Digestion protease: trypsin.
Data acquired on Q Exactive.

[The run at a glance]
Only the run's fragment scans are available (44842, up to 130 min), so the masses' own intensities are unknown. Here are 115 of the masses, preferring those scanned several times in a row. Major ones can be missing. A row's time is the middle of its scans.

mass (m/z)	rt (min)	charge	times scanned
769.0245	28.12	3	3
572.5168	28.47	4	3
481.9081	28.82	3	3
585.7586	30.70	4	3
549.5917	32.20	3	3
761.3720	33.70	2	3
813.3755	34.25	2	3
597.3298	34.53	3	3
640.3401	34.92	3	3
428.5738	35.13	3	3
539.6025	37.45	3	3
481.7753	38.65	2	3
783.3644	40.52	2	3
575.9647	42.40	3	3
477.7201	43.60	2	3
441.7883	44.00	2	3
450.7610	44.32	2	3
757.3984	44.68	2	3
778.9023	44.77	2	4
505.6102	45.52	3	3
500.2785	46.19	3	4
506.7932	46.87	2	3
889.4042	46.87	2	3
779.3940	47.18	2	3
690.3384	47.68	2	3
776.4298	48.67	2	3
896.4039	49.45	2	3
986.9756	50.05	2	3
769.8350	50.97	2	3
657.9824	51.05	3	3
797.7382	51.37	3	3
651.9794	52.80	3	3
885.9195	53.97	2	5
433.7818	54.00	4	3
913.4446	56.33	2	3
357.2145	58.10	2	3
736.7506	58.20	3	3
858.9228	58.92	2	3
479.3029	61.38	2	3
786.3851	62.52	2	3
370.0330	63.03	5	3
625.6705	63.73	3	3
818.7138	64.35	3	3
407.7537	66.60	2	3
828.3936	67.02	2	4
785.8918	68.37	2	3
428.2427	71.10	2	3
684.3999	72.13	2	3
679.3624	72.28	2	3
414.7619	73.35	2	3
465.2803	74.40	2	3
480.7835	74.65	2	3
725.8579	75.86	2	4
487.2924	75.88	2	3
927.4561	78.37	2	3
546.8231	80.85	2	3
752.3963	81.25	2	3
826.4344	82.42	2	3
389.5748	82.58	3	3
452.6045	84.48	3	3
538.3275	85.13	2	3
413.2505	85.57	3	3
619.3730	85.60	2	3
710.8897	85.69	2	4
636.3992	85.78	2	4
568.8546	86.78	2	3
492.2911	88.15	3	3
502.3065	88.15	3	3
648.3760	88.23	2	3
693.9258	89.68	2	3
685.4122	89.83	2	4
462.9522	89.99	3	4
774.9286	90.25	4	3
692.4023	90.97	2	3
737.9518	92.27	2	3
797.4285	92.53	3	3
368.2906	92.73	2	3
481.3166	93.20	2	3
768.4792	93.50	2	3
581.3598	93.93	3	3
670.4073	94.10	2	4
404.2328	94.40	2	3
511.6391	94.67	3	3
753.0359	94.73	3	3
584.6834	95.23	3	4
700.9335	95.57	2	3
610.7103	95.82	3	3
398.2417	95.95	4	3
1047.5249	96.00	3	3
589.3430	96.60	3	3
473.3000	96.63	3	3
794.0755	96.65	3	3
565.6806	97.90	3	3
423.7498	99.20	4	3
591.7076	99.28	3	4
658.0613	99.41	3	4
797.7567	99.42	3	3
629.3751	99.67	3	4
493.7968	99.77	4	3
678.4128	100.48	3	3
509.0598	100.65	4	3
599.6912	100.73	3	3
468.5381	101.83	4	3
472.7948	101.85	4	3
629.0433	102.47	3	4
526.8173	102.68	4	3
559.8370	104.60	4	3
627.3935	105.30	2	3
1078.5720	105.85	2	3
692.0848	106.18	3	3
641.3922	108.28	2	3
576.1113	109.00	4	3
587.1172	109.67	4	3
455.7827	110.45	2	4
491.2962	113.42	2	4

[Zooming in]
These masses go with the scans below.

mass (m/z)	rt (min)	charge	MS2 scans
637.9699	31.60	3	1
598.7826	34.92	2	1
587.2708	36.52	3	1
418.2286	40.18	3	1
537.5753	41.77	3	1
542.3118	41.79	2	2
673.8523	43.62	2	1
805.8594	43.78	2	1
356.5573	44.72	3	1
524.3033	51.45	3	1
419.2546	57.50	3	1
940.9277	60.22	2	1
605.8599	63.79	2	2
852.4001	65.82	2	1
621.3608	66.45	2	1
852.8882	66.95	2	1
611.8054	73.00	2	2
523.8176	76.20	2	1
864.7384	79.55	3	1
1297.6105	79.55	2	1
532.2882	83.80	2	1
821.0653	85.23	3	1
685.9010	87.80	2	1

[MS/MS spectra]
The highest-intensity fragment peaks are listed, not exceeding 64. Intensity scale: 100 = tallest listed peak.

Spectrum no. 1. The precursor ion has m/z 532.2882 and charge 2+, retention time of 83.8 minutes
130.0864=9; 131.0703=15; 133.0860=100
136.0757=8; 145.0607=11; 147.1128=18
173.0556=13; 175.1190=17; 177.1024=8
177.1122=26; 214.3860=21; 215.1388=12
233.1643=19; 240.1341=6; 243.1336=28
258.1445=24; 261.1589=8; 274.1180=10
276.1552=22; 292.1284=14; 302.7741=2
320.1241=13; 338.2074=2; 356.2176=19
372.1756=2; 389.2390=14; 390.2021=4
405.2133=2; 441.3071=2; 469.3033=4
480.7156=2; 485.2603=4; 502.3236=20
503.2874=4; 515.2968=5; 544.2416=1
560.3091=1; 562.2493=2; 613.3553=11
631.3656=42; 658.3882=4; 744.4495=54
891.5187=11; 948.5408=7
What each peak is:
| m/z | ion |
|---|---|
| 147.1128 | y_1 +K |
| 276.1552 | y_2 +E |
| 389.2390 | y_3 +I |
| 502.3236 | y_4 +L |
| 631.3656 | y_5 +E |
| 744.4495 | y_6 +L |
| 891.5187 | y_7 +F |
| 948.5408 | y_8 +G |
| 173.0556 | b_2 +N[Deamidated]G |
| 320.1241 | b_3 +F |
| 562.2493 | b_5 +LE |
| 130.0864 | y_1-NH3 |
| 258.1445 | y_2-H2O |
| 613.3553 | y_5-H2O |
| 544.2416 | b_5-H2O |
| 145.0607 | a_2 |
| 292.1284 | a_3 |
| 215.1388 | internal LE-CO |
| 233.1643 | internal FL-CO |
| 243.1336 | internal LE |
| 261.1589 | internal FL |
| 338.2074 | internal LEL-H2O |
| 356.2176 | internal LEL |
| 390.2021 | internal FLE |
| 469.3033 | internal LELI |
| 485.2603 | internal ELIE |
| 503.2874 | internal FLEL |
Shortlist:
- N[Deamidated]GFLELIEK - confident

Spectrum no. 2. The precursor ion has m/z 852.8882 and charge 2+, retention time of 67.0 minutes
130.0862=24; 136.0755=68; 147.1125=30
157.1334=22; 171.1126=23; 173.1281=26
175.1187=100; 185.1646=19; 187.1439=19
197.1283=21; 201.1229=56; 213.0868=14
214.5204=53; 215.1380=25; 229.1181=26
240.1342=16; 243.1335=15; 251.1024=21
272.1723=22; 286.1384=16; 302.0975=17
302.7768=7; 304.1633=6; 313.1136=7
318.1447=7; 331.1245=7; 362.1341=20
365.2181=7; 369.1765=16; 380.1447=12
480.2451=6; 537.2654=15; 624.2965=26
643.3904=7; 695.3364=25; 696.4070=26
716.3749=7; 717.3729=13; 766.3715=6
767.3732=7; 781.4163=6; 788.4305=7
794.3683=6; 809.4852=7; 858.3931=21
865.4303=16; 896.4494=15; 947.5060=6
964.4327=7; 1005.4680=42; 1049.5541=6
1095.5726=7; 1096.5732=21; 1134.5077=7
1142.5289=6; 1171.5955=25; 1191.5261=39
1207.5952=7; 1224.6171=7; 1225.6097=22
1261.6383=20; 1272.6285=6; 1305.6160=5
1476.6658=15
What each peak is:
| m/z | ion |
|---|---|
| 147.1125 | y_1 +K |
| 365.2181 | y_3 +FA |
| 480.2451 | y_4 +D |
| 537.2654 | y_5 +G |
| 624.2965 | y_6 +S |
| 695.3364 | y_7 +A |
| 858.3931 | y_8 +Y |
| 1005.4680 | y_9 +F |
| 1134.5077 | y_10 +E |
| 1191.5261 | y_11 +G |
| 1476.6658 | y_14 +N[Deamidated]GL |
| 229.1181 | b_2 +VQ[Deamidated] |
| 130.0862 | y_1-NH3 |
| 201.1229 | a_2 |
| 286.1384 | internal N[Deamidated]GL |
| 302.0975 | internal Q[Deamidated]N[Deamidated]G |
| 331.1245 | internal ASGD |
| 136.0755 | Imm-Y |
Shortlist:
- VQ[Deamidated]N[Deamidated]GLGEFYASGDFAK - confident

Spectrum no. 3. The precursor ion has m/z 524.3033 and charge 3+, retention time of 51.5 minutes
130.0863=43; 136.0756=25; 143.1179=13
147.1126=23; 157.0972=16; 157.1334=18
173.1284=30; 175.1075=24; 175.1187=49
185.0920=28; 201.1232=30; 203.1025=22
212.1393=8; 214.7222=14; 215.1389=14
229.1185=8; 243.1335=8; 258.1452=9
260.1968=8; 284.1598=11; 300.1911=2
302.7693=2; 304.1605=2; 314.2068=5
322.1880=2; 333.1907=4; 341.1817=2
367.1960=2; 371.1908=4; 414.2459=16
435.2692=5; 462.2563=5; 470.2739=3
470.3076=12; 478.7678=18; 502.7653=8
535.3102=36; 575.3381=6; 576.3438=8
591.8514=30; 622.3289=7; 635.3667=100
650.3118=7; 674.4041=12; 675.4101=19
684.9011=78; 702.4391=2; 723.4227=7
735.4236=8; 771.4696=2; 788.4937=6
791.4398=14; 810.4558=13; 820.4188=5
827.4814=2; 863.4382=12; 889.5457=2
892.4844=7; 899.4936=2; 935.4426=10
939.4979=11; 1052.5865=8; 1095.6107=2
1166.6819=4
What each peak is:
| m/z | ion |
|---|---|
| 175.1187 | y_1 +R |
| 470.3076 | y_4 +PVV |
| 827.4814 | y_8 |
| 414.2459 | y_8++ |
| 478.7678 | y_9++ +E |
| 535.3102 | y_10++ +L |
| 591.8514 | y_11++ +L |
| 635.3667 | y_12++ +S |
| 684.9011 | y_13++ +V |
| 735.4236 | y_14++ +T |
| 203.1025 | b_2 +TT |
| 723.4227 | y_7-NH3 |
| 810.4558 | y_8-NH3 |
| 939.4979 | y_9-NH3 |
| 1052.5865 | y_10-NH3 |
| 185.0920 | b_2-H2O |
| 284.1598 | b_3-H2O |
| 371.1908 | b_4-H2O |
| 175.1075 | a_2 |
| 173.1284 | internal TV-CO |
| 201.1232 | internal TV |
| 215.1389 | internal LE-CO |
| 243.1335 | internal LE |
| 300.1911 | internal VSL |
| 314.2068 | internal SLL |
Shortlist:
- TTVSLLESGGRPVVR - confident

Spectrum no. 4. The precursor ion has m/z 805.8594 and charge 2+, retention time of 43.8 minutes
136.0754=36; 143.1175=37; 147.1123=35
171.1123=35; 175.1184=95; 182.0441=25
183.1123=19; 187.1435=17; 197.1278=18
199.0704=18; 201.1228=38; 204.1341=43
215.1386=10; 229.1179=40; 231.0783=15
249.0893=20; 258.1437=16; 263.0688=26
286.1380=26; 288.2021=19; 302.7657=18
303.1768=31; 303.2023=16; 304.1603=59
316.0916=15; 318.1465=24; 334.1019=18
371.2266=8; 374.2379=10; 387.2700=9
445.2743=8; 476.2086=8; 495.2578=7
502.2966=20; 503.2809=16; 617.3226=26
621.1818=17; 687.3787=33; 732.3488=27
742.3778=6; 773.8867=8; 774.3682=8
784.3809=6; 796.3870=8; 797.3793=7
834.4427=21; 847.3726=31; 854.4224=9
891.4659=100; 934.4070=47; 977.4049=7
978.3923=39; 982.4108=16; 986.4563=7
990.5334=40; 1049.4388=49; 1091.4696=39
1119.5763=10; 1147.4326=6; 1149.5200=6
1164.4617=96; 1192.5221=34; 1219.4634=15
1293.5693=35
What each peak is:
| m/z | ion |
|---|---|
| 147.1123 | y_1 +K |
| 204.1341 | y_2 +G |
| 303.2023 | y_3 +V |
| 374.2379 | y_4 +A |
| 445.2743 | y_5 +A |
| 687.3787 | y_8 +GGQ |
| 834.4427 | y_9 +F |
| 891.4659 | y_10 +G |
| 990.5334 | y_11 +V |
| 1119.5763 | y_12 +E |
| 263.0688 | b_2 +DM[Oxidation] |
| 621.1818 | b_5 +DNE |
| 199.0704 | b_2-CH4SO |
| 1219.4634 | b_12-H2O |
| 286.1380 | internal EVG |
Shortlist:
- DM[Oxidation]DNEVGFGGQAAVGK - confident

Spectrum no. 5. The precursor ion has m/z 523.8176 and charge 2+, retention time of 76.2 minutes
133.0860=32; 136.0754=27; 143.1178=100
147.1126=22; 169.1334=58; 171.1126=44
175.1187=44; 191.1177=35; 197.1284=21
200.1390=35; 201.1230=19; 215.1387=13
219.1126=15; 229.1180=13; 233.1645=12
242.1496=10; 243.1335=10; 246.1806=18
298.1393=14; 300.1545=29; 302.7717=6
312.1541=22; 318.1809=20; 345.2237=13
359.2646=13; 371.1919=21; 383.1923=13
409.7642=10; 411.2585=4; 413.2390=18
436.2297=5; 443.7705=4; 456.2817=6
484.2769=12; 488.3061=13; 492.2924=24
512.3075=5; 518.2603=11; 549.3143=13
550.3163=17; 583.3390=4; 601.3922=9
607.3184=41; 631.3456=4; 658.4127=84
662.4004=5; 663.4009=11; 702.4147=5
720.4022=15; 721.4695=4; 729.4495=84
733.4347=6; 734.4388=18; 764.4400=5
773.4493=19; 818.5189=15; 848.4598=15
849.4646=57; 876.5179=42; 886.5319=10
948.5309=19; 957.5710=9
What each peak is:
| m/z | ion |
|---|---|
| 147.1126 | y_1 +K |
| 246.1806 | y_2 +V |
| 359.2646 | y_3 +I |
| 488.3061 | y_4 +E |
| 601.3922 | y_5 +I |
| 658.4127 | y_6 +G |
| 729.4495 | y_7 +A |
| 876.5179 | y_8 +F |
| 171.1126 | b_2 +GL |
| 318.1809 | b_3 +F |
| 143.1178 | a_2 |
| 242.1496 | internal AGI |
| 300.1545 | internal GIE |
| 371.1919 | internal AGIE |
| 413.2390 | internal GIEI |
Shortlist:
- GLFAGIEIVK - confident

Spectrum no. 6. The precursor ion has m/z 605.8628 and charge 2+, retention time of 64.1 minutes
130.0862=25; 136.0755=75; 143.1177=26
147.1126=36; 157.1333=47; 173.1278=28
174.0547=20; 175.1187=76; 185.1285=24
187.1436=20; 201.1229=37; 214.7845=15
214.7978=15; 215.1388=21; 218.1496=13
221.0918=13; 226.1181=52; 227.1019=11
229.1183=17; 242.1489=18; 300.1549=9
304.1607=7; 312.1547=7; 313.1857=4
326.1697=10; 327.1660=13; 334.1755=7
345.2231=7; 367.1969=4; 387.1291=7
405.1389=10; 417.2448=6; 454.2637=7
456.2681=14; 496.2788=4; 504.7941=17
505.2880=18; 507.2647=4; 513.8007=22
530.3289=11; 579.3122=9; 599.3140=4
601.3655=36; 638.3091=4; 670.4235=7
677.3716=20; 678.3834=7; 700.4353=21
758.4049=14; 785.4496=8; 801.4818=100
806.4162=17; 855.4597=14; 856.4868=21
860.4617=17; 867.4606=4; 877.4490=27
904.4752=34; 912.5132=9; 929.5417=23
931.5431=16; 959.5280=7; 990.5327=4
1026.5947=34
What each peak is:
| m/z | ion |
|---|---|
| 175.1187 | y_1 +R |
| 304.1607 | y_2 +E |
| 417.2448 | y_3 +L |
| 530.3289 | y_4 +I |
| 601.3655 | y_5 +A |
| 700.4353 | y_6 +V |
| 801.4818 | y_7 +T |
| 929.5417 | y_8 +Q |
| 1026.5947 | y_9 +P |
| 513.8007 | y_9++ |
| 185.1285 | b_2 +AL |
| 912.5132 | y_8-NH3 |
| 456.2681 | y_8-H2O++ |
| 504.7941 | y_9-H2O++ |
| 505.2880 | y_9-NH3++ |
| 157.1333 | a_2 |
| 327.1660 | internal PQT |
Shortlist:
- ALPQTVAILER - confident

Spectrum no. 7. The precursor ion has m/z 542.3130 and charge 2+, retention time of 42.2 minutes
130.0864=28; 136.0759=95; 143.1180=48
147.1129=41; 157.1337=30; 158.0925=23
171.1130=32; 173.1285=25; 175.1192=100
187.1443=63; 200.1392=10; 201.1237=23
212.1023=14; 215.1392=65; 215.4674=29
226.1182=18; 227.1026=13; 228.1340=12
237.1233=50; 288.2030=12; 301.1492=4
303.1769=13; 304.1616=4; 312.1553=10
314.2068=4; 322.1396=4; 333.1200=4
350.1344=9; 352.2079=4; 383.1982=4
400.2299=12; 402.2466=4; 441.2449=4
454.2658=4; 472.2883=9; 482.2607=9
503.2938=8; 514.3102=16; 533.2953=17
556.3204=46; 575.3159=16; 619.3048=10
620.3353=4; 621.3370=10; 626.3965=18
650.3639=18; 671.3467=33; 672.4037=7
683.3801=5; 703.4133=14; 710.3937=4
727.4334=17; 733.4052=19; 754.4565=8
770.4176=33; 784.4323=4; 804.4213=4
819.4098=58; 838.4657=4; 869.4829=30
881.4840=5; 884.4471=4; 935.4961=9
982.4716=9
What each peak is:
| m/z | ion |
|---|---|
| 175.1192 | y_1 +R |
| 303.1769 | y_2 +Q |
| 400.2299 | y_3 +P |
| 556.3204 | y_5 +GV |
| 671.3467 | y_6 +N[Deamidated] |
| 770.4176 | y_7 +V |
| 869.4829 | y_8 +V |
| 215.1392 | b_2 +TL |
| 314.2068 | b_3 +V |
| 158.0925 | y_1-NH3 |
| 187.1443 | a_2 |
Shortlist:
- TLVVN[Deamidated]GVPQR - confident

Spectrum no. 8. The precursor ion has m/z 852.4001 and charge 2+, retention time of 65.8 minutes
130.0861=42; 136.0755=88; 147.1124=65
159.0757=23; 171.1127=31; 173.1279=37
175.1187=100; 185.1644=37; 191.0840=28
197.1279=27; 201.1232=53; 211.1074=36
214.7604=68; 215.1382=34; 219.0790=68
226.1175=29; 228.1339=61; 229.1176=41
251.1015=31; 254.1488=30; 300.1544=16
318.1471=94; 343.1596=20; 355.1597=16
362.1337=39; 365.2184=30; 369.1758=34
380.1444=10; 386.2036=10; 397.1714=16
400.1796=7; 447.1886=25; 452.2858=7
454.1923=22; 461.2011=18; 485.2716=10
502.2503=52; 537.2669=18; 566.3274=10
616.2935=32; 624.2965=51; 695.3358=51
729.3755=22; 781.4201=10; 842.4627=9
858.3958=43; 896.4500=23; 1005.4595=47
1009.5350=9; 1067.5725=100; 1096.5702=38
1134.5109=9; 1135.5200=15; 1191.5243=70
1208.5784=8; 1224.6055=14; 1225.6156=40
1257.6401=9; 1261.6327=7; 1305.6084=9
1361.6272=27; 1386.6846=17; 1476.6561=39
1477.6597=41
Relative to scan 2, the neutral mass is about 0.98 Da lighter. Recurring here: that scan's y_5, y_6, y_7, y_8, y_9, y_10, y_11 and y_14.
What each peak is:
| m/z | ion |
|---|---|
| 147.1124 | y_1 +K |
| 365.2184 | y_3 +FA |
| 537.2669 | y_5 +GD |
| 624.2965 | y_6 +S |
| 695.3358 | y_7 +A |
| 858.3958 | y_8 +Y |
| 1005.4595 | y_9 +F |
| 1134.5109 | y_10 +E |
| 1191.5243 | y_11 +G |
| 1361.6272 | y_13 +GL |
| 1476.6561 | y_14 +N[Deamidated] |
| 228.1339 | b_2 +VQ |
| 343.1596 | b_3 +N[Deamidated] |
| 400.1796 | b_4 +G |
| 130.0861 | y_1-NH3 |
| 201.1232 | y_2-NH3 |
| 211.1074 | b_2-NH3 |
| 300.1544 | internal LGE |
| 136.0755 | Imm-Y |
| 1477.6597 | y_14 isotope |
Shortlist:
- VQN[Deamidated]GLGEFYASGDFAK - confident

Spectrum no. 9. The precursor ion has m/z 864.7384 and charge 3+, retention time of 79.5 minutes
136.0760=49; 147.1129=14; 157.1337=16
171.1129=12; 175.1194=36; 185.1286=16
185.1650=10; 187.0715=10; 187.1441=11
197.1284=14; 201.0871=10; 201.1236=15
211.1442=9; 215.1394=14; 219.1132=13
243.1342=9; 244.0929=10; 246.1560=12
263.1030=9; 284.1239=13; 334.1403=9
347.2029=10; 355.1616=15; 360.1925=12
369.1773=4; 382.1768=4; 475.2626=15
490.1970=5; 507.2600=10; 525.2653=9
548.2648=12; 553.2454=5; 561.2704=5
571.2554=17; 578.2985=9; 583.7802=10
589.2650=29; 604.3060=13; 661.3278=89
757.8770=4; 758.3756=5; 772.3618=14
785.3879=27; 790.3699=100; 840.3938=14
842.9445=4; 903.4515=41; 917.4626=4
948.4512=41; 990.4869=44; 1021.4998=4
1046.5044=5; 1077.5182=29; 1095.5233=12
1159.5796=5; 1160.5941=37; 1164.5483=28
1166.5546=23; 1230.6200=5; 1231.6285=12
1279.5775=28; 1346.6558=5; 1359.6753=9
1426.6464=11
What each peak is:
| m/z | ion |
|---|---|
| 175.1194 | y_1 +R |
| 246.1560 | y_2 +A |
| 347.2029 | y_3 +T |
| 475.2626 | y_4 +Q |
| 604.3060 | y_5 +E |
| 661.3278 | y_6 +G |
| 790.3699 | y_7 +E |
| 903.4515 | y_8 +I |
| 990.4869 | y_9 +S |
| 1077.5182 | y_10 +S |
| 1164.5483 | y_11 +S |
| 1279.5775 | y_12 +D |
| 1426.6464 | y_13 +F |
| 490.1970 | b_5 |
| 589.2650 | b_6 +V |
| 785.3879 | b_8 +PV |
| 948.4512 | b_9 +Y |
| 1095.5233 | b_10 +F |
| 1166.5546 | b_11 +A |
| 772.3618 | y_7-H2O |
| 525.2653 | b_6-CH4SO |
| 571.2554 | b_6-H2O |
| 561.2704 | a_6 |
| 187.0715 | internal EG |
| 197.1284 | internal VP |
| 201.1236 | internal SI |
| 215.1394 | internal IE-CO |
| 219.1132 | internal FA |
| 243.1342 | internal IE |
| 263.1030 | internal FD |
| 334.1403 | internal AFD |
| 360.1925 | internal PVY |
| 382.1768 | internal YFA |
| 507.2600 | internal PVYF |
| 578.2985 | internal PVYFA |
| 136.0760 | Imm-Y |
Shortlist:
- TSGPM[Oxidation]VPVYFAFDSSSIEGEQTAR - confident

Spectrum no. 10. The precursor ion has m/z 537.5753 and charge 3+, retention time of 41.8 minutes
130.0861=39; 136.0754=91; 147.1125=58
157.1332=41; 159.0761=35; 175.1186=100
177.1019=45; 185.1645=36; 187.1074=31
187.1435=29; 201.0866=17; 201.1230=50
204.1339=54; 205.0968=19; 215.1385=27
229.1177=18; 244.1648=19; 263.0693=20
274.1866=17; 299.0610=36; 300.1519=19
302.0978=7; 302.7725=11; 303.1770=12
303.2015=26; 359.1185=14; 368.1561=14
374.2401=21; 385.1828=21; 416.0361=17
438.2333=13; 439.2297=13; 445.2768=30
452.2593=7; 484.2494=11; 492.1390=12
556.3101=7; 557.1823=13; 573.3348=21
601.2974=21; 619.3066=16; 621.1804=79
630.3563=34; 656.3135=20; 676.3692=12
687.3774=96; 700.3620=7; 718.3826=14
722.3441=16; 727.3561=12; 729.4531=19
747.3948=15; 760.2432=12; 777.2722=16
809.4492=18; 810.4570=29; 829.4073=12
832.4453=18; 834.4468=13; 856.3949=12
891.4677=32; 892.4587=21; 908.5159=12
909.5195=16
Same neutral mass as scan 4, at another charge, but 2 min earlier. The peaks in common include scan 4's y_1, y_2, y_3, y_4, y_5, y_8, y_9 and y_10.
What each peak is:
| m/z | ion |
|---|---|
| 147.1125 | y_1 +K |
| 204.1339 | y_2 +G |
| 303.2015 | y_3 +V |
| 374.2401 | y_4 +A |
| 445.2768 | y_5 +A |
| 573.3348 | y_6 +Q |
| 630.3563 | y_7 +G |
| 687.3774 | y_8 +G |
| 834.4468 | y_9 +F |
| 891.4677 | y_10 +G |
| 263.0693 | b_2 +DM[Oxidation] |
| 492.1390 | b_4 +DN |
| 621.1804 | b_5 +E |
| 777.2722 | b_7 +VG |
| 130.0861 | y_1-NH3 |
| 187.1074 | y_2-NH3 |
| 556.3101 | y_6-NH3 |
| 557.1823 | b_5-CH4SO |
| 760.2432 | b_7-NH3 |
| 359.1185 | internal DNE |
Shortlist:
- DM[Oxidation]DNEVGFGGQAAVGK - confident

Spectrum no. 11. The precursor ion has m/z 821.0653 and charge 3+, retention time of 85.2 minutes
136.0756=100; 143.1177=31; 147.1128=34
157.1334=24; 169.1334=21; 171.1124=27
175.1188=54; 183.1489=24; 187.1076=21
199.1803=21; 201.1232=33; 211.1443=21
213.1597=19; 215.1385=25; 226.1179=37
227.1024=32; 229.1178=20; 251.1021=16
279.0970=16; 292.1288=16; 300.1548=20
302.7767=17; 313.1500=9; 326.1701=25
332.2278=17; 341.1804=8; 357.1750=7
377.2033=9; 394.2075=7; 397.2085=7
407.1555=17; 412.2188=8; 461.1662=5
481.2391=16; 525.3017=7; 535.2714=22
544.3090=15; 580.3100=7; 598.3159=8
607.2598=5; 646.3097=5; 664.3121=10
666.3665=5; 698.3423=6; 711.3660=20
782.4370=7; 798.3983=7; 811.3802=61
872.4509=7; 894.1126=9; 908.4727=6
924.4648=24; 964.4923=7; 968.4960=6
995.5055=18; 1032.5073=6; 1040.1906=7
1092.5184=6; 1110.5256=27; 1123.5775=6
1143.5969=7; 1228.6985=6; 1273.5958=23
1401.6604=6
What each peak is:
| m/z | ion |
|---|---|
| 147.1128 | y_1 +K |
| 377.2033 | y_3 +TE |
| 535.2714 | y_5 +SA |
| 664.3121 | y_6 +E |
| 811.3802 | y_7 +F |
| 924.4648 | y_8 +L |
| 995.5055 | y_9 +A |
| 1110.5256 | y_10 +D |
| 1273.5958 | y_11 +Y |
| 1401.6604 | y_12 +Q |
| 187.1076 | b_2 +VS |
| 412.2188 | b_4 +PQ |
| 598.3159 | b_6 +SV |
| 782.4370 | b_8 +LA |
| 646.3097 | y_6-H2O |
| 1092.5184 | y_10-H2O |
| 394.2075 | b_4-H2O |
| 481.2391 | b_5-H2O |
| 580.3100 | b_6-H2O |
| 300.1548 | internal LAD |
| 313.1500 | internal SPQ |
| 407.1555 | internal DYQ |
| 525.3017 | internal PQSVL |
| 136.0756 | Imm-Y |
Shortlist:
- VSPQSVLADYQYDALFESATEK - confident

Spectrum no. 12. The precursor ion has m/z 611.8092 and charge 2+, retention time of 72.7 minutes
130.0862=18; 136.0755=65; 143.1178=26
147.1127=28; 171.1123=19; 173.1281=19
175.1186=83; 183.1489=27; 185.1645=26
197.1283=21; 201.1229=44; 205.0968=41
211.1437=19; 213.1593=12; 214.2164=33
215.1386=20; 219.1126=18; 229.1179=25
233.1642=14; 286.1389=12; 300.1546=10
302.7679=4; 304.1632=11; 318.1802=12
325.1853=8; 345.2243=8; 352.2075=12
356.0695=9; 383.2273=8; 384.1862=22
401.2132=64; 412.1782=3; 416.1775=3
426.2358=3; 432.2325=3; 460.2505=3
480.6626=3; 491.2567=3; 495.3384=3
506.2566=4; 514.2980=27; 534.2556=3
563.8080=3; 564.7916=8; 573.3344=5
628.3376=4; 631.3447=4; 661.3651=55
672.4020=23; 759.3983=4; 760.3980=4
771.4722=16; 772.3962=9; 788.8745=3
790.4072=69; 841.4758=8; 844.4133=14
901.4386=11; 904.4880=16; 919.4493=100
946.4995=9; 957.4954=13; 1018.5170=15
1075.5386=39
What each peak is:
| m/z | ion |
|---|---|
| 175.1186 | y_1 +R |
| 401.2132 | y_3 +PE |
| 514.2980 | y_4 +L |
| 661.3651 | y_5 +F |
| 790.4072 | y_6 +E |
| 1018.5170 | y_8 +VE |
| 1075.5386 | y_9 +G |
| 205.0968 | b_2 +FG |
| 304.1632 | b_3 +V |
| 919.4493 | b_8 |
| 384.1862 | y_3-NH3 |
| 772.3962 | y_6-H2O |
| 901.4386 | b_8-H2O |
| 183.1489 | internal LP-CO |
| 201.1229 | internal VE-CO |
| 211.1437 | internal LP |
| 229.1179 | internal VE |
| 286.1389 | internal GVE |
Shortlist:
- FGVEEFLPER - confident

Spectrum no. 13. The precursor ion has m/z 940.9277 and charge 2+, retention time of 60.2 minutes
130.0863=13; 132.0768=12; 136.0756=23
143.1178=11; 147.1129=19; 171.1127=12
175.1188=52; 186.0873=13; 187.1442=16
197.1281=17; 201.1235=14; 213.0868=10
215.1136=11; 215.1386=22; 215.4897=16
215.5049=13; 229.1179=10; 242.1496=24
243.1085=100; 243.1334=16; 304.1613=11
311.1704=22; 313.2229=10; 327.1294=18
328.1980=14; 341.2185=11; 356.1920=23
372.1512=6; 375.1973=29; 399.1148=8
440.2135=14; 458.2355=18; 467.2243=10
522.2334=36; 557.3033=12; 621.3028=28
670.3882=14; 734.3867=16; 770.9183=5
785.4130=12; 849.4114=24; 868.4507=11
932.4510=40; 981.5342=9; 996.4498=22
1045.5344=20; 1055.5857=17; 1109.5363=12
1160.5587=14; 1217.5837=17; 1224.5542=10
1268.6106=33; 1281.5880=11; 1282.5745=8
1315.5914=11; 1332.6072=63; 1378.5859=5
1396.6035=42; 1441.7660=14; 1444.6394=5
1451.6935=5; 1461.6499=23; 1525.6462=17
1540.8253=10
What each peak is:
| m/z | ion |
|---|---|
| 175.1188 | y_1 +R |
| 304.1613 | y_2 +E |
| 375.1973 | y_3 +A |
| 522.2334 | y_4 +M[Oxidation] |
| 621.3028 | y_5 +V |
| 734.3867 | y_6 +L |
| 849.4114 | y_7 +D |
| 996.4498 | y_8 +M[Oxidation] |
| 1109.5363 | y_9 +I |
| 1224.5542 | y_10 +D |
| 1281.5880 | y_11 +G |
| 1396.6035 | y_12 +D |
| 1525.6462 | y_13 +E |
| 243.1085 | b_3 +GGQ |
| 356.1920 | b_4 +L |
| 458.2355 | y_4-CH4SO |
| 557.3033 | y_5-CH4SO |
| 670.3882 | y_6-CH4SO |
| 785.4130 | y_7-CH4SO |
| 932.4510 | y_8-CH4SO |
| 1045.5344 | y_9-CH4SO |
| 1160.5587 | y_10-CH4SO |
| 1217.5837 | y_11-CH4SO |
| 1332.6072 | y_12-CH4SO |
| 1378.5859 | y_12-H2O |
| 1461.6499 | y_13-CH4SO |
| 467.2243 | b_5-H2O |
| 215.1136 | a_3 |
| 328.1980 | a_4 |
Shortlist:
- GGQLEDGDIM[Oxidation]DLVM[Oxidation]AER - confident

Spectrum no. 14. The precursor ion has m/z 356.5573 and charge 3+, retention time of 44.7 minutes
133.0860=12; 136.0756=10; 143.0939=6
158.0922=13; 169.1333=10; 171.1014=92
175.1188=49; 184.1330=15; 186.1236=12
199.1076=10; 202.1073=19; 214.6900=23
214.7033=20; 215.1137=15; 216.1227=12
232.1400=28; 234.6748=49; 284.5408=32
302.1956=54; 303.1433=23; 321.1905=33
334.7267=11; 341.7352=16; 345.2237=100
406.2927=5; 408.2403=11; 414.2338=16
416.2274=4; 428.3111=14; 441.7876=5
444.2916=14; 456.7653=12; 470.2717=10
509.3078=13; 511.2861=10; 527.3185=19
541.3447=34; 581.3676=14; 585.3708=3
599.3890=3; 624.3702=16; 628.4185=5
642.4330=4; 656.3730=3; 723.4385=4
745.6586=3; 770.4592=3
What each peak is:
| m/z | ion |
|---|---|
| 175.1188 | y_1 +R |
| 232.1400 | y_2 +G |
| 345.2237 | y_3 +I |
| 444.2916 | y_4 +V |
| 541.3447 | y_5 +P |
| 656.3730 | y_6 +D |
| 527.3185 | b_5 |
| 624.3702 | b_6 +P |
| 723.4385 | b_7 +V |
| 158.0922 | y_1-NH3 |
| 215.1137 | y_2-NH3 |
| 509.3078 | b_5-H2O |
| 414.2338 | internal GKLD |
Shortlist:
- LGKLDPVIGR - confident

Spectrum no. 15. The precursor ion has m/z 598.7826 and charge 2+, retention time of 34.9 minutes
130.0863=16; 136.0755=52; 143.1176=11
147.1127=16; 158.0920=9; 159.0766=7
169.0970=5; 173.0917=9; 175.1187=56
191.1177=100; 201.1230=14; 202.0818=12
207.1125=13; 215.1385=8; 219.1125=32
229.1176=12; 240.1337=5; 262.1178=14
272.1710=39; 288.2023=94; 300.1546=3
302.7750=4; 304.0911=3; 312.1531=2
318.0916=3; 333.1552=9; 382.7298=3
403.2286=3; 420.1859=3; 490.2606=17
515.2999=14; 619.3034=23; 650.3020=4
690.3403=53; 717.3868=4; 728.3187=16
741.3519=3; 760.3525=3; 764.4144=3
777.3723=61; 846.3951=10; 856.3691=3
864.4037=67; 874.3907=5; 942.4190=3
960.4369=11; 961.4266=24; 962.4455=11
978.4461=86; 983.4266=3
What each peak is:
| m/z | ion |
|---|---|
| 175.1187 | y_1 +R |
| 288.2023 | y_2 +L |
| 403.2286 | y_3 +D |
| 490.2606 | y_4 +S |
| 619.3034 | y_5 +E |
| 690.3403 | y_6 +A |
| 777.3723 | y_7 +S |
| 864.4037 | y_8 +S |
| 978.4461 | y_9 +N |
| 219.1125 | b_2 +AF |
| 333.1552 | b_3 +N |
| 420.1859 | b_4 +S |
| 158.0920 | y_1-NH3 |
| 760.3525 | y_7-NH3 |
| 846.3951 | y_8-H2O |
| 960.4369 | y_9-H2O |
| 961.4266 | y_9-NH3 |
| 191.1177 | a_2 |
| 159.0766 | internal SA |
| 201.1230 | internal DL-CO |
| 202.0818 | internal NS |
| 229.1176 | internal DL |
| 262.1178 | internal FN |
Shortlist:
- AFNSSAESDLR - confident

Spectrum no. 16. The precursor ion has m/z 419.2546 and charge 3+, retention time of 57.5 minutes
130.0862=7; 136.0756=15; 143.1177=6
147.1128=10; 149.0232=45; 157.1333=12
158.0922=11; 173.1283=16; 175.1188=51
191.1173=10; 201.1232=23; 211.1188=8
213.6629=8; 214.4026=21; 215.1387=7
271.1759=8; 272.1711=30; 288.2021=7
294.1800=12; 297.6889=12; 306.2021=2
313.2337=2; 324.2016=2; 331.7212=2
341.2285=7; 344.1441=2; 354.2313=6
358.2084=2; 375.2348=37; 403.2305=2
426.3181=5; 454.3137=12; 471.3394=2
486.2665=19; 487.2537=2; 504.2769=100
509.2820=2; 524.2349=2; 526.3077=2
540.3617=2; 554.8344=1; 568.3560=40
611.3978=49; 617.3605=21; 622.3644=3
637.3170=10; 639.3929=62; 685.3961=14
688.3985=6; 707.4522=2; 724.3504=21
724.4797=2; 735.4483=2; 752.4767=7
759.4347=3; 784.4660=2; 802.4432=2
What each peak is:
| m/z | ion |
|---|---|
| 175.1188 | y_1 +R |
| 288.2021 | y_2 +I |
| 375.2348 | y_3 +S |
| 504.2769 | y_4 +E |
| 617.3605 | y_5 +L |
| 688.3985 | y_6 +A |
| 802.4432 | y_7 +N |
| 341.2285 | b_3 +ARI |
| 454.3137 | b_4 +I |
| 568.3560 | b_5 +N |
| 639.3929 | b_6 +A |
| 752.4767 | b_7 +L |
| 158.0922 | y_1-NH3 |
| 271.1759 | y_2-NH3 |
| 358.2084 | y_3-NH3 |
| 486.2665 | y_4-H2O |
| 487.2537 | y_4-NH3 |
| 211.1188 | b_2-NH3 |
| 324.2016 | b_3-NH3 |
| 622.3644 | b_6-NH3 |
| 735.4483 | b_7-NH3 |
| 313.2337 | a_3 |
| 426.3181 | a_4 |
| 540.3617 | a_5 |
| 611.3978 | a_6 |
| 724.4797 | a_7 |
| 173.1283 | internal SI-CO |
| 201.1232 | internal SI |
Shortlist:
- ARIINALESIR - confident

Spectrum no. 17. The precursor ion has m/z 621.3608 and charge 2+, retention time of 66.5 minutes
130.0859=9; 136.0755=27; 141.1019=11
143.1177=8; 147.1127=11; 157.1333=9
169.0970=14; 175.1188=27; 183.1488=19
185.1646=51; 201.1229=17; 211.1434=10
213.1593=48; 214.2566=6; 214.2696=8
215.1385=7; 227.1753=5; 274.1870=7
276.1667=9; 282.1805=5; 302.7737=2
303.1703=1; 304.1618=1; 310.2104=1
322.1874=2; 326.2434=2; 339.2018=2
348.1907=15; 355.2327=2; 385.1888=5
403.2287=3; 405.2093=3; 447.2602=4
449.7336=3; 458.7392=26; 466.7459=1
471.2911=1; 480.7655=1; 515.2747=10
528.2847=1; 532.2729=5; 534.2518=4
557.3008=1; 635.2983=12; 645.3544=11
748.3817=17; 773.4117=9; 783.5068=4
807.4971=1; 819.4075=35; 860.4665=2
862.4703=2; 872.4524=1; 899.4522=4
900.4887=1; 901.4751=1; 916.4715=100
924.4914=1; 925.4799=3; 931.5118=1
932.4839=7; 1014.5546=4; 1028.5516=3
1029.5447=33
What each peak is:
| m/z | ion |
|---|---|
| 175.1188 | y_1 +R |
| 276.1667 | y_2 +T |
| 405.2093 | y_3 +E |
| 534.2518 | y_4 +E |
| 635.2983 | y_5 +T |
| 748.3817 | y_6 +L |
| 916.4715 | y_8 +PA |
| 458.7392 | y_8++ |
| 213.1593 | b_2 +LV |
| 326.2434 | b_3 +I |
| 899.4522 | y_8-NH3 |
| 449.7336 | y_8-H2O++ |
| 185.1646 | a_2 |
| 141.1019 | internal PA-CO |
| 169.0970 | internal PA |
| 183.1488 | internal IP-CO |
| 211.1434 | internal IP |
| 215.1385 | internal LT |
| 282.1805 | internal IPA |
| 310.2104 | internal VIP |
Shortlist:
- LVIPALTEETR - confident

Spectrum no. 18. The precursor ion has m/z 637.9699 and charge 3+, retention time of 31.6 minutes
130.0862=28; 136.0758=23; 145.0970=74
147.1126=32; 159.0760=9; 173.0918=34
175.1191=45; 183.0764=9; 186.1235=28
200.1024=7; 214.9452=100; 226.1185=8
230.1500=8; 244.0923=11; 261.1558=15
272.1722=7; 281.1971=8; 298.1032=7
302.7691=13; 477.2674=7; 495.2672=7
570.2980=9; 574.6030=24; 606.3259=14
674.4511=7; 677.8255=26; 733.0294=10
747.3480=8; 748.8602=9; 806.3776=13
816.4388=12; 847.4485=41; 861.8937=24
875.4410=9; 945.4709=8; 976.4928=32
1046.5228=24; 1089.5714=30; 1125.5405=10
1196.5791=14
What each peak is:
| m/z | ion |
|---|---|
| 147.1126 | y_1 +K |
| 261.1558 | y_2 +N |
| 747.3480 | y_6 |
| 875.4410 | y_7 +K |
| 1125.5405 | y_9 +SY |
| 1196.5791 | y_10 +A |
| 677.8255 | y_12++ +SA |
| 748.8602 | y_14++ +AA |
| 806.3776 | y_15++ +D |
| 173.0918 | b_2 +TA |
| 130.0862 | y_1-NH3 |
| 861.8937 | y_16-NH3++ |
| 145.0970 | a_2 |
| 136.0758 | Imm-Y |
Shortlist:
- TAQDAASAASYKDEELNK - confident

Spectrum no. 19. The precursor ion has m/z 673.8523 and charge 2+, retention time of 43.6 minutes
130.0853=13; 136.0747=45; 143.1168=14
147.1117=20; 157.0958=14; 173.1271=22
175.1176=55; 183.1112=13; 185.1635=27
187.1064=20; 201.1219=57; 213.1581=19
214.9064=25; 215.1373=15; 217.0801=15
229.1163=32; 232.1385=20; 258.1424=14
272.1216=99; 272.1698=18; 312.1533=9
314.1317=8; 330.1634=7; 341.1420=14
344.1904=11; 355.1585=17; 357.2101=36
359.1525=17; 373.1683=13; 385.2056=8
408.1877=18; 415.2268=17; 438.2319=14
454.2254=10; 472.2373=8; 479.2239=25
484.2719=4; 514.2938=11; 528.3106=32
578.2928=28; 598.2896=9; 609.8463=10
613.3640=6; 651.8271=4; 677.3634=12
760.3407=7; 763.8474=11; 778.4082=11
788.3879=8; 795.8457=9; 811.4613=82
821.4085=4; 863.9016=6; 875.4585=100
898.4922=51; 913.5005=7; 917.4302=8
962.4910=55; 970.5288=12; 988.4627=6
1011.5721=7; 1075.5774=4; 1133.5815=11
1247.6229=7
What each peak is:
| m/z | ion |
|---|---|
| 147.1117 | y_1 +K |
| 408.1877 | y_4 +GGM[Oxidation] |
| 479.2239 | y_5 +A |
| 578.2928 | y_6 +V |
| 677.3634 | y_7 +V |
| 778.4082 | y_8 +T |
| 875.4585 | y_9 +P |
| 438.2319 | y_9++ |
| 962.4910 | y_10 +S |
| 1075.5774 | y_11 +I |
| 1247.6229 | y_13 +GD |
| 157.0958 | b_2 +VG |
| 272.1216 | b_3 +D |
| 385.2056 | b_4 +I |
| 472.2373 | b_5 +S |
| 130.0853 | y_1-NH3 |
| 344.1904 | y_4-CH4SO |
| 415.2268 | y_5-CH4SO |
| 514.2938 | y_6-CH4SO |
| 613.3640 | y_7-CH4SO |
| 811.4613 | y_9-CH4SO |
| 898.4922 | y_10-CH4SO |
| 1011.5721 | y_11-CH4SO |
| 454.2254 | b_5-H2O |
| 357.2101 | a_4 |
| 373.1683 | internal GDIS |
Shortlist:
- VGDISPTVVAGGM[Oxidation]K - confident

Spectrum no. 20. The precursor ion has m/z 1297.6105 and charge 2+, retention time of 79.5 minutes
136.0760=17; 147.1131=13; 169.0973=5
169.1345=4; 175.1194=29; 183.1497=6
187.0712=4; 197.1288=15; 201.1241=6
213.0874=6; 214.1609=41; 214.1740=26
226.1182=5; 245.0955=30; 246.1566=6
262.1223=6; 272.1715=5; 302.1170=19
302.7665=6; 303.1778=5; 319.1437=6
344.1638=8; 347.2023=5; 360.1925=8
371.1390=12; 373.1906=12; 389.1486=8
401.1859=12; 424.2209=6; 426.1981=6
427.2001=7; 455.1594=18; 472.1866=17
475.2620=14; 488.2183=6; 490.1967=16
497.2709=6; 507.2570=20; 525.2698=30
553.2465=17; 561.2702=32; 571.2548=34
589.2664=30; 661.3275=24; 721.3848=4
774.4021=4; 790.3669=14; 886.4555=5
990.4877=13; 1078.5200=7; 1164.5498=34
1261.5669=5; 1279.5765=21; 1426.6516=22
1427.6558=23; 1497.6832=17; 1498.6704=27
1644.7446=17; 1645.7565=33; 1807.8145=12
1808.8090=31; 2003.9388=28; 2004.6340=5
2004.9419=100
What each peak is:
| m/z | ion |
|---|---|
| 175.1194 | y_1 +R |
| 246.1566 | y_2 +A |
| 347.2023 | y_3 +T |
| 475.2620 | y_4 +Q |
| 661.3275 | y_6 +GE |
| 790.3669 | y_7 +E |
| 990.4877 | y_9 +SI |
| 1164.5498 | y_11 +SS |
| 1279.5765 | y_12 +D |
| 1426.6516 | y_13 +F |
| 1497.6832 | y_14 +A |
| 1644.7446 | y_15 +F |
| 1807.8145 | y_16 +Y |
| 2003.9388 | y_18 +PV |
| 490.1967 | b_5 |
| 589.2664 | b_6 +V |
| 1261.5669 | y_12-H2O |
| 426.1981 | b_5-CH4SO |
| 472.1866 | b_5-H2O |
| 525.2698 | b_6-CH4SO |
| 571.2548 | b_6-H2O |
| 721.3848 | b_8-CH4SO |
| 561.2702 | a_6 |
| 302.1170 | internal GPM[Oxidation] |
| 344.1638 | internal PM[Oxidation]V |
| 360.1925 | internal PVY |
| 389.1486 | internal SGPM[Oxidation] |
| 401.1859 | internal GPM[Oxidation]V |
| 507.2570 | internal PVYF |
| 136.0760 | Imm-Y |
| 1427.6558 | y_13 isotope |
| 1645.7565 | y_15 isotope |
| 1808.8090 | y_16 isotope |
| 2004.9419 | y_18 isotope |
Shortlist:
- TSGPM[Oxidation]VPVYFAFDSSSIEGEQTAR via the M+2 peak - probable
- TSGP[Oxidation]MVPVYFAFDSSSIEGEQTAR via the M+2 peak - unlikely

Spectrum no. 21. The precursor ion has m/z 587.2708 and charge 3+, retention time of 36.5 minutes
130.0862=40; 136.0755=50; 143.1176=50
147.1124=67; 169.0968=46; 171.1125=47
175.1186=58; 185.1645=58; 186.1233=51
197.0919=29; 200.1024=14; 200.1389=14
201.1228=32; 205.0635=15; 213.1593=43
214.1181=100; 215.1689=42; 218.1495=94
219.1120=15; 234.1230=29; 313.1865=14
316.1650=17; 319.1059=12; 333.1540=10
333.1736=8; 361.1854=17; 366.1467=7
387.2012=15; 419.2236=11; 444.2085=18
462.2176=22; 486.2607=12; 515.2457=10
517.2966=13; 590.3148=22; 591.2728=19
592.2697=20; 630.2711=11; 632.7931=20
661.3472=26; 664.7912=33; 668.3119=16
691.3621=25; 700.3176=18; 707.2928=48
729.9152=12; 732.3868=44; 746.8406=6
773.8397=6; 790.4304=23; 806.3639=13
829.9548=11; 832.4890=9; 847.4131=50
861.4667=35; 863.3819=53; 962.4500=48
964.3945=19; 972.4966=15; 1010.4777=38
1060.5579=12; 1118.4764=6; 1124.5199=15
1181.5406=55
What each peak is:
| m/z | ion |
|---|---|
| 147.1124 | y_1 +K |
| 218.1495 | y_2 +A |
| 333.1736 | y_3 +D |
| 462.2176 | y_4 +E |
| 590.3148 | y_5 +K |
| 661.3472 | y_6 +A |
| 732.3868 | y_7 +A |
| 847.4131 | y_8 +D |
| 1010.4777 | y_9 +Y |
| 1124.5199 | y_10 +N |
| 1181.5406 | y_11 +G |
| 591.2728 | y_11++ |
| 664.7912 | y_12++ +M[Oxidation] |
| 773.8397 | y_14++ +FA |
| 214.1181 | b_2 +VN |
| 361.1854 | b_3 +F |
| 130.0862 | y_1-NH3 |
| 200.1389 | y_2-H2O |
| 201.1228 | y_2-NH3 |
| 444.2085 | y_4-H2O |
| 632.7931 | y_12-CH4SO++ |
| 197.0919 | b_2-NH3 |
| 186.1233 | a_2 |
| 205.0635 | internal M[Oxidation]G |
| 219.1120 | internal FA |
| 319.1059 | internal M[Oxidation]GN |
| 333.1540 | internal NFA |
| 366.1467 | internal FAM[Oxidation] |
| 136.0755 | Imm-Y |
Shortlist:
- VNFAM[Oxidation]GNYDAAKEDAK - confident

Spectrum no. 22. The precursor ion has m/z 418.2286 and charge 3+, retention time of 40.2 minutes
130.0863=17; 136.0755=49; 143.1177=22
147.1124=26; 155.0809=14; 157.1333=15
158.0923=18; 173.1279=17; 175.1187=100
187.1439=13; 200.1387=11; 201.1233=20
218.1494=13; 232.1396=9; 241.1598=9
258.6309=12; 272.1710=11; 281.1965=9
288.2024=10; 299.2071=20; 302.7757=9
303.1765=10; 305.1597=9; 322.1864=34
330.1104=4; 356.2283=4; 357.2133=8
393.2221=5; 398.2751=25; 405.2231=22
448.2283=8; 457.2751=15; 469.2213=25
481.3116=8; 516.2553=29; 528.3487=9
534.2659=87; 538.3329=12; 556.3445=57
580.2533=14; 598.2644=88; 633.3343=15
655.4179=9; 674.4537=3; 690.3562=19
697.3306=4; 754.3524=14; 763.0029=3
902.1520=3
What each peak is:
| m/z | ion |
|---|---|
| 175.1187 | y_1 +R |
| 322.1864 | y_2 +F |
| 469.2213 | y_3 +M[Oxidation] |
| 598.2644 | y_4 +E |
| 697.3306 | y_5 +V |
| 754.3524 | y_6 +G |
| 200.1387 | b_2 +KA |
| 299.2071 | b_3 +V |
| 398.2751 | b_4 +V |
| 556.3445 | b_6 +TG |
| 655.4179 | b_7 +V |
| 158.0923 | y_1-NH3 |
| 305.1597 | y_2-NH3 |
| 405.2231 | y_3-CH4SO |
| 534.2659 | y_4-CH4SO |
| 580.2533 | y_4-H2O |
| 633.3343 | y_5-CH4SO |
| 690.3562 | y_6-CH4SO |
| 281.1965 | b_3-H2O |
| 481.3116 | b_5-H2O |
| 241.1598 | b_5-H2O++ |
| 538.3329 | b_6-H2O |
| 528.3487 | a_6 |
| 173.1279 | internal VT-CO |
| 201.1233 | internal VT |
| 357.2133 | internal VVTG |
Shortlist:
- KAVVTGVEM[Oxidation]FR - confident

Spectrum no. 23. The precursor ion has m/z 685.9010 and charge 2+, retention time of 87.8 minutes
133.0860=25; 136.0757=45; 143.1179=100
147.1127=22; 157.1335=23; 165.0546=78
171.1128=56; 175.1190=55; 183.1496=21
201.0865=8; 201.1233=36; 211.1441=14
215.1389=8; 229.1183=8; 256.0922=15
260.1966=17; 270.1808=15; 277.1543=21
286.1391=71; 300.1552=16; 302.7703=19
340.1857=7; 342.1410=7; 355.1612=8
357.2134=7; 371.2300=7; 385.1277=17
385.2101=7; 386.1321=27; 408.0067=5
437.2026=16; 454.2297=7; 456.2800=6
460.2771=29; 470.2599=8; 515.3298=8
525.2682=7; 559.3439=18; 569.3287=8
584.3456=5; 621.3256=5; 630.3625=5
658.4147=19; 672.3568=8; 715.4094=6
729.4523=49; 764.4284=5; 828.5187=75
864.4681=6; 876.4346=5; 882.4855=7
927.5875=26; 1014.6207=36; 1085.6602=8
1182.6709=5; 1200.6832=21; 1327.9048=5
What each peak is:
| m/z | ion |
|---|---|
| 147.1127 | y_1 +K |
| 260.1966 | y_2 +L |
| 460.2771 | y_4 +AE |
| 559.3439 | y_5 +V |
| 658.4147 | y_6 +V |
| 729.4523 | y_7 +A |
| 828.5187 | y_8 +V |
| 927.5875 | y_9 +V |
| 1014.6207 | y_10 +S |
| 1085.6602 | y_11 +A |
| 1200.6832 | y_12 +D |
| 171.1128 | b_2 +GI |
| 286.1391 | b_3 +D |
| 371.2300 | y_3-H2O |
| 1182.6709 | y_12-H2O |
| 525.2682 | b_6-H2O |
| 143.1179 | a_2 |
| 201.0865 | internal AE |
| 201.1233 | internal ID-CO |
| 229.1183 | internal ID |
| 270.1808 | internal VVA |
| 300.1552 | internal IDA |
| 357.2134 | internal ASVV |
Shortlist:
- GIDASVVAVVAELK - confident

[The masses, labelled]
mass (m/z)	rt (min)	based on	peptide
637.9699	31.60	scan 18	TAQDAASAASYKDEELNK
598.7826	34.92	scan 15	AFNSSAESDLR
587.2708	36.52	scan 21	VNFAM[Oxidation]GNYDAAKEDAK
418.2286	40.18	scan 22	KAVVTGVEM[Oxidation]FR
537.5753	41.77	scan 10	DM[Oxidation]DNEVGFGGQAAVGK
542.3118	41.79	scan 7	TLVVN[Deamidated]GVPQR
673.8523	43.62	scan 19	VGDISPTVVAGGM[Oxidation]K
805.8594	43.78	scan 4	DM[Oxidation]DNEVGFGGQAAVGK
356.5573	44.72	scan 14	LGKLDPVIGR
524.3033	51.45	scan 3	TTVSLLESGGRPVVR
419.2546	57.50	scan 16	ARIINALESIR
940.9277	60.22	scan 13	GGQLEDGDIM[Oxidation]DLVM[Oxidation]AER
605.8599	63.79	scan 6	ALPQTVAILER
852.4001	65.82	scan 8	VQN[Deamidated]GLGEFYASGDFAK
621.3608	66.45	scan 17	LVIPALTEETR
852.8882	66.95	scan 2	VQ[Deamidated]N[Deamidated]GLGEFYASGDFAK
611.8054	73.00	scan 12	FGVEEFLPER
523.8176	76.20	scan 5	GLFAGIEIVK
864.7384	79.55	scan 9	TSGPM[Oxidation]VPVYFAFDSSSIEGEQTAR
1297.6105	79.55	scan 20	TSGPM[Oxidation]VPVYFAFDSSSIEGEQTAR via the M+2 peak (site uncertain)
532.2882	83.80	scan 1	N[Deamidated]GFLELIEK
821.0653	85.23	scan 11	VSPQSVLADYQYDALFESATEK
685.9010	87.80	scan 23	GIDASVVAVVAELK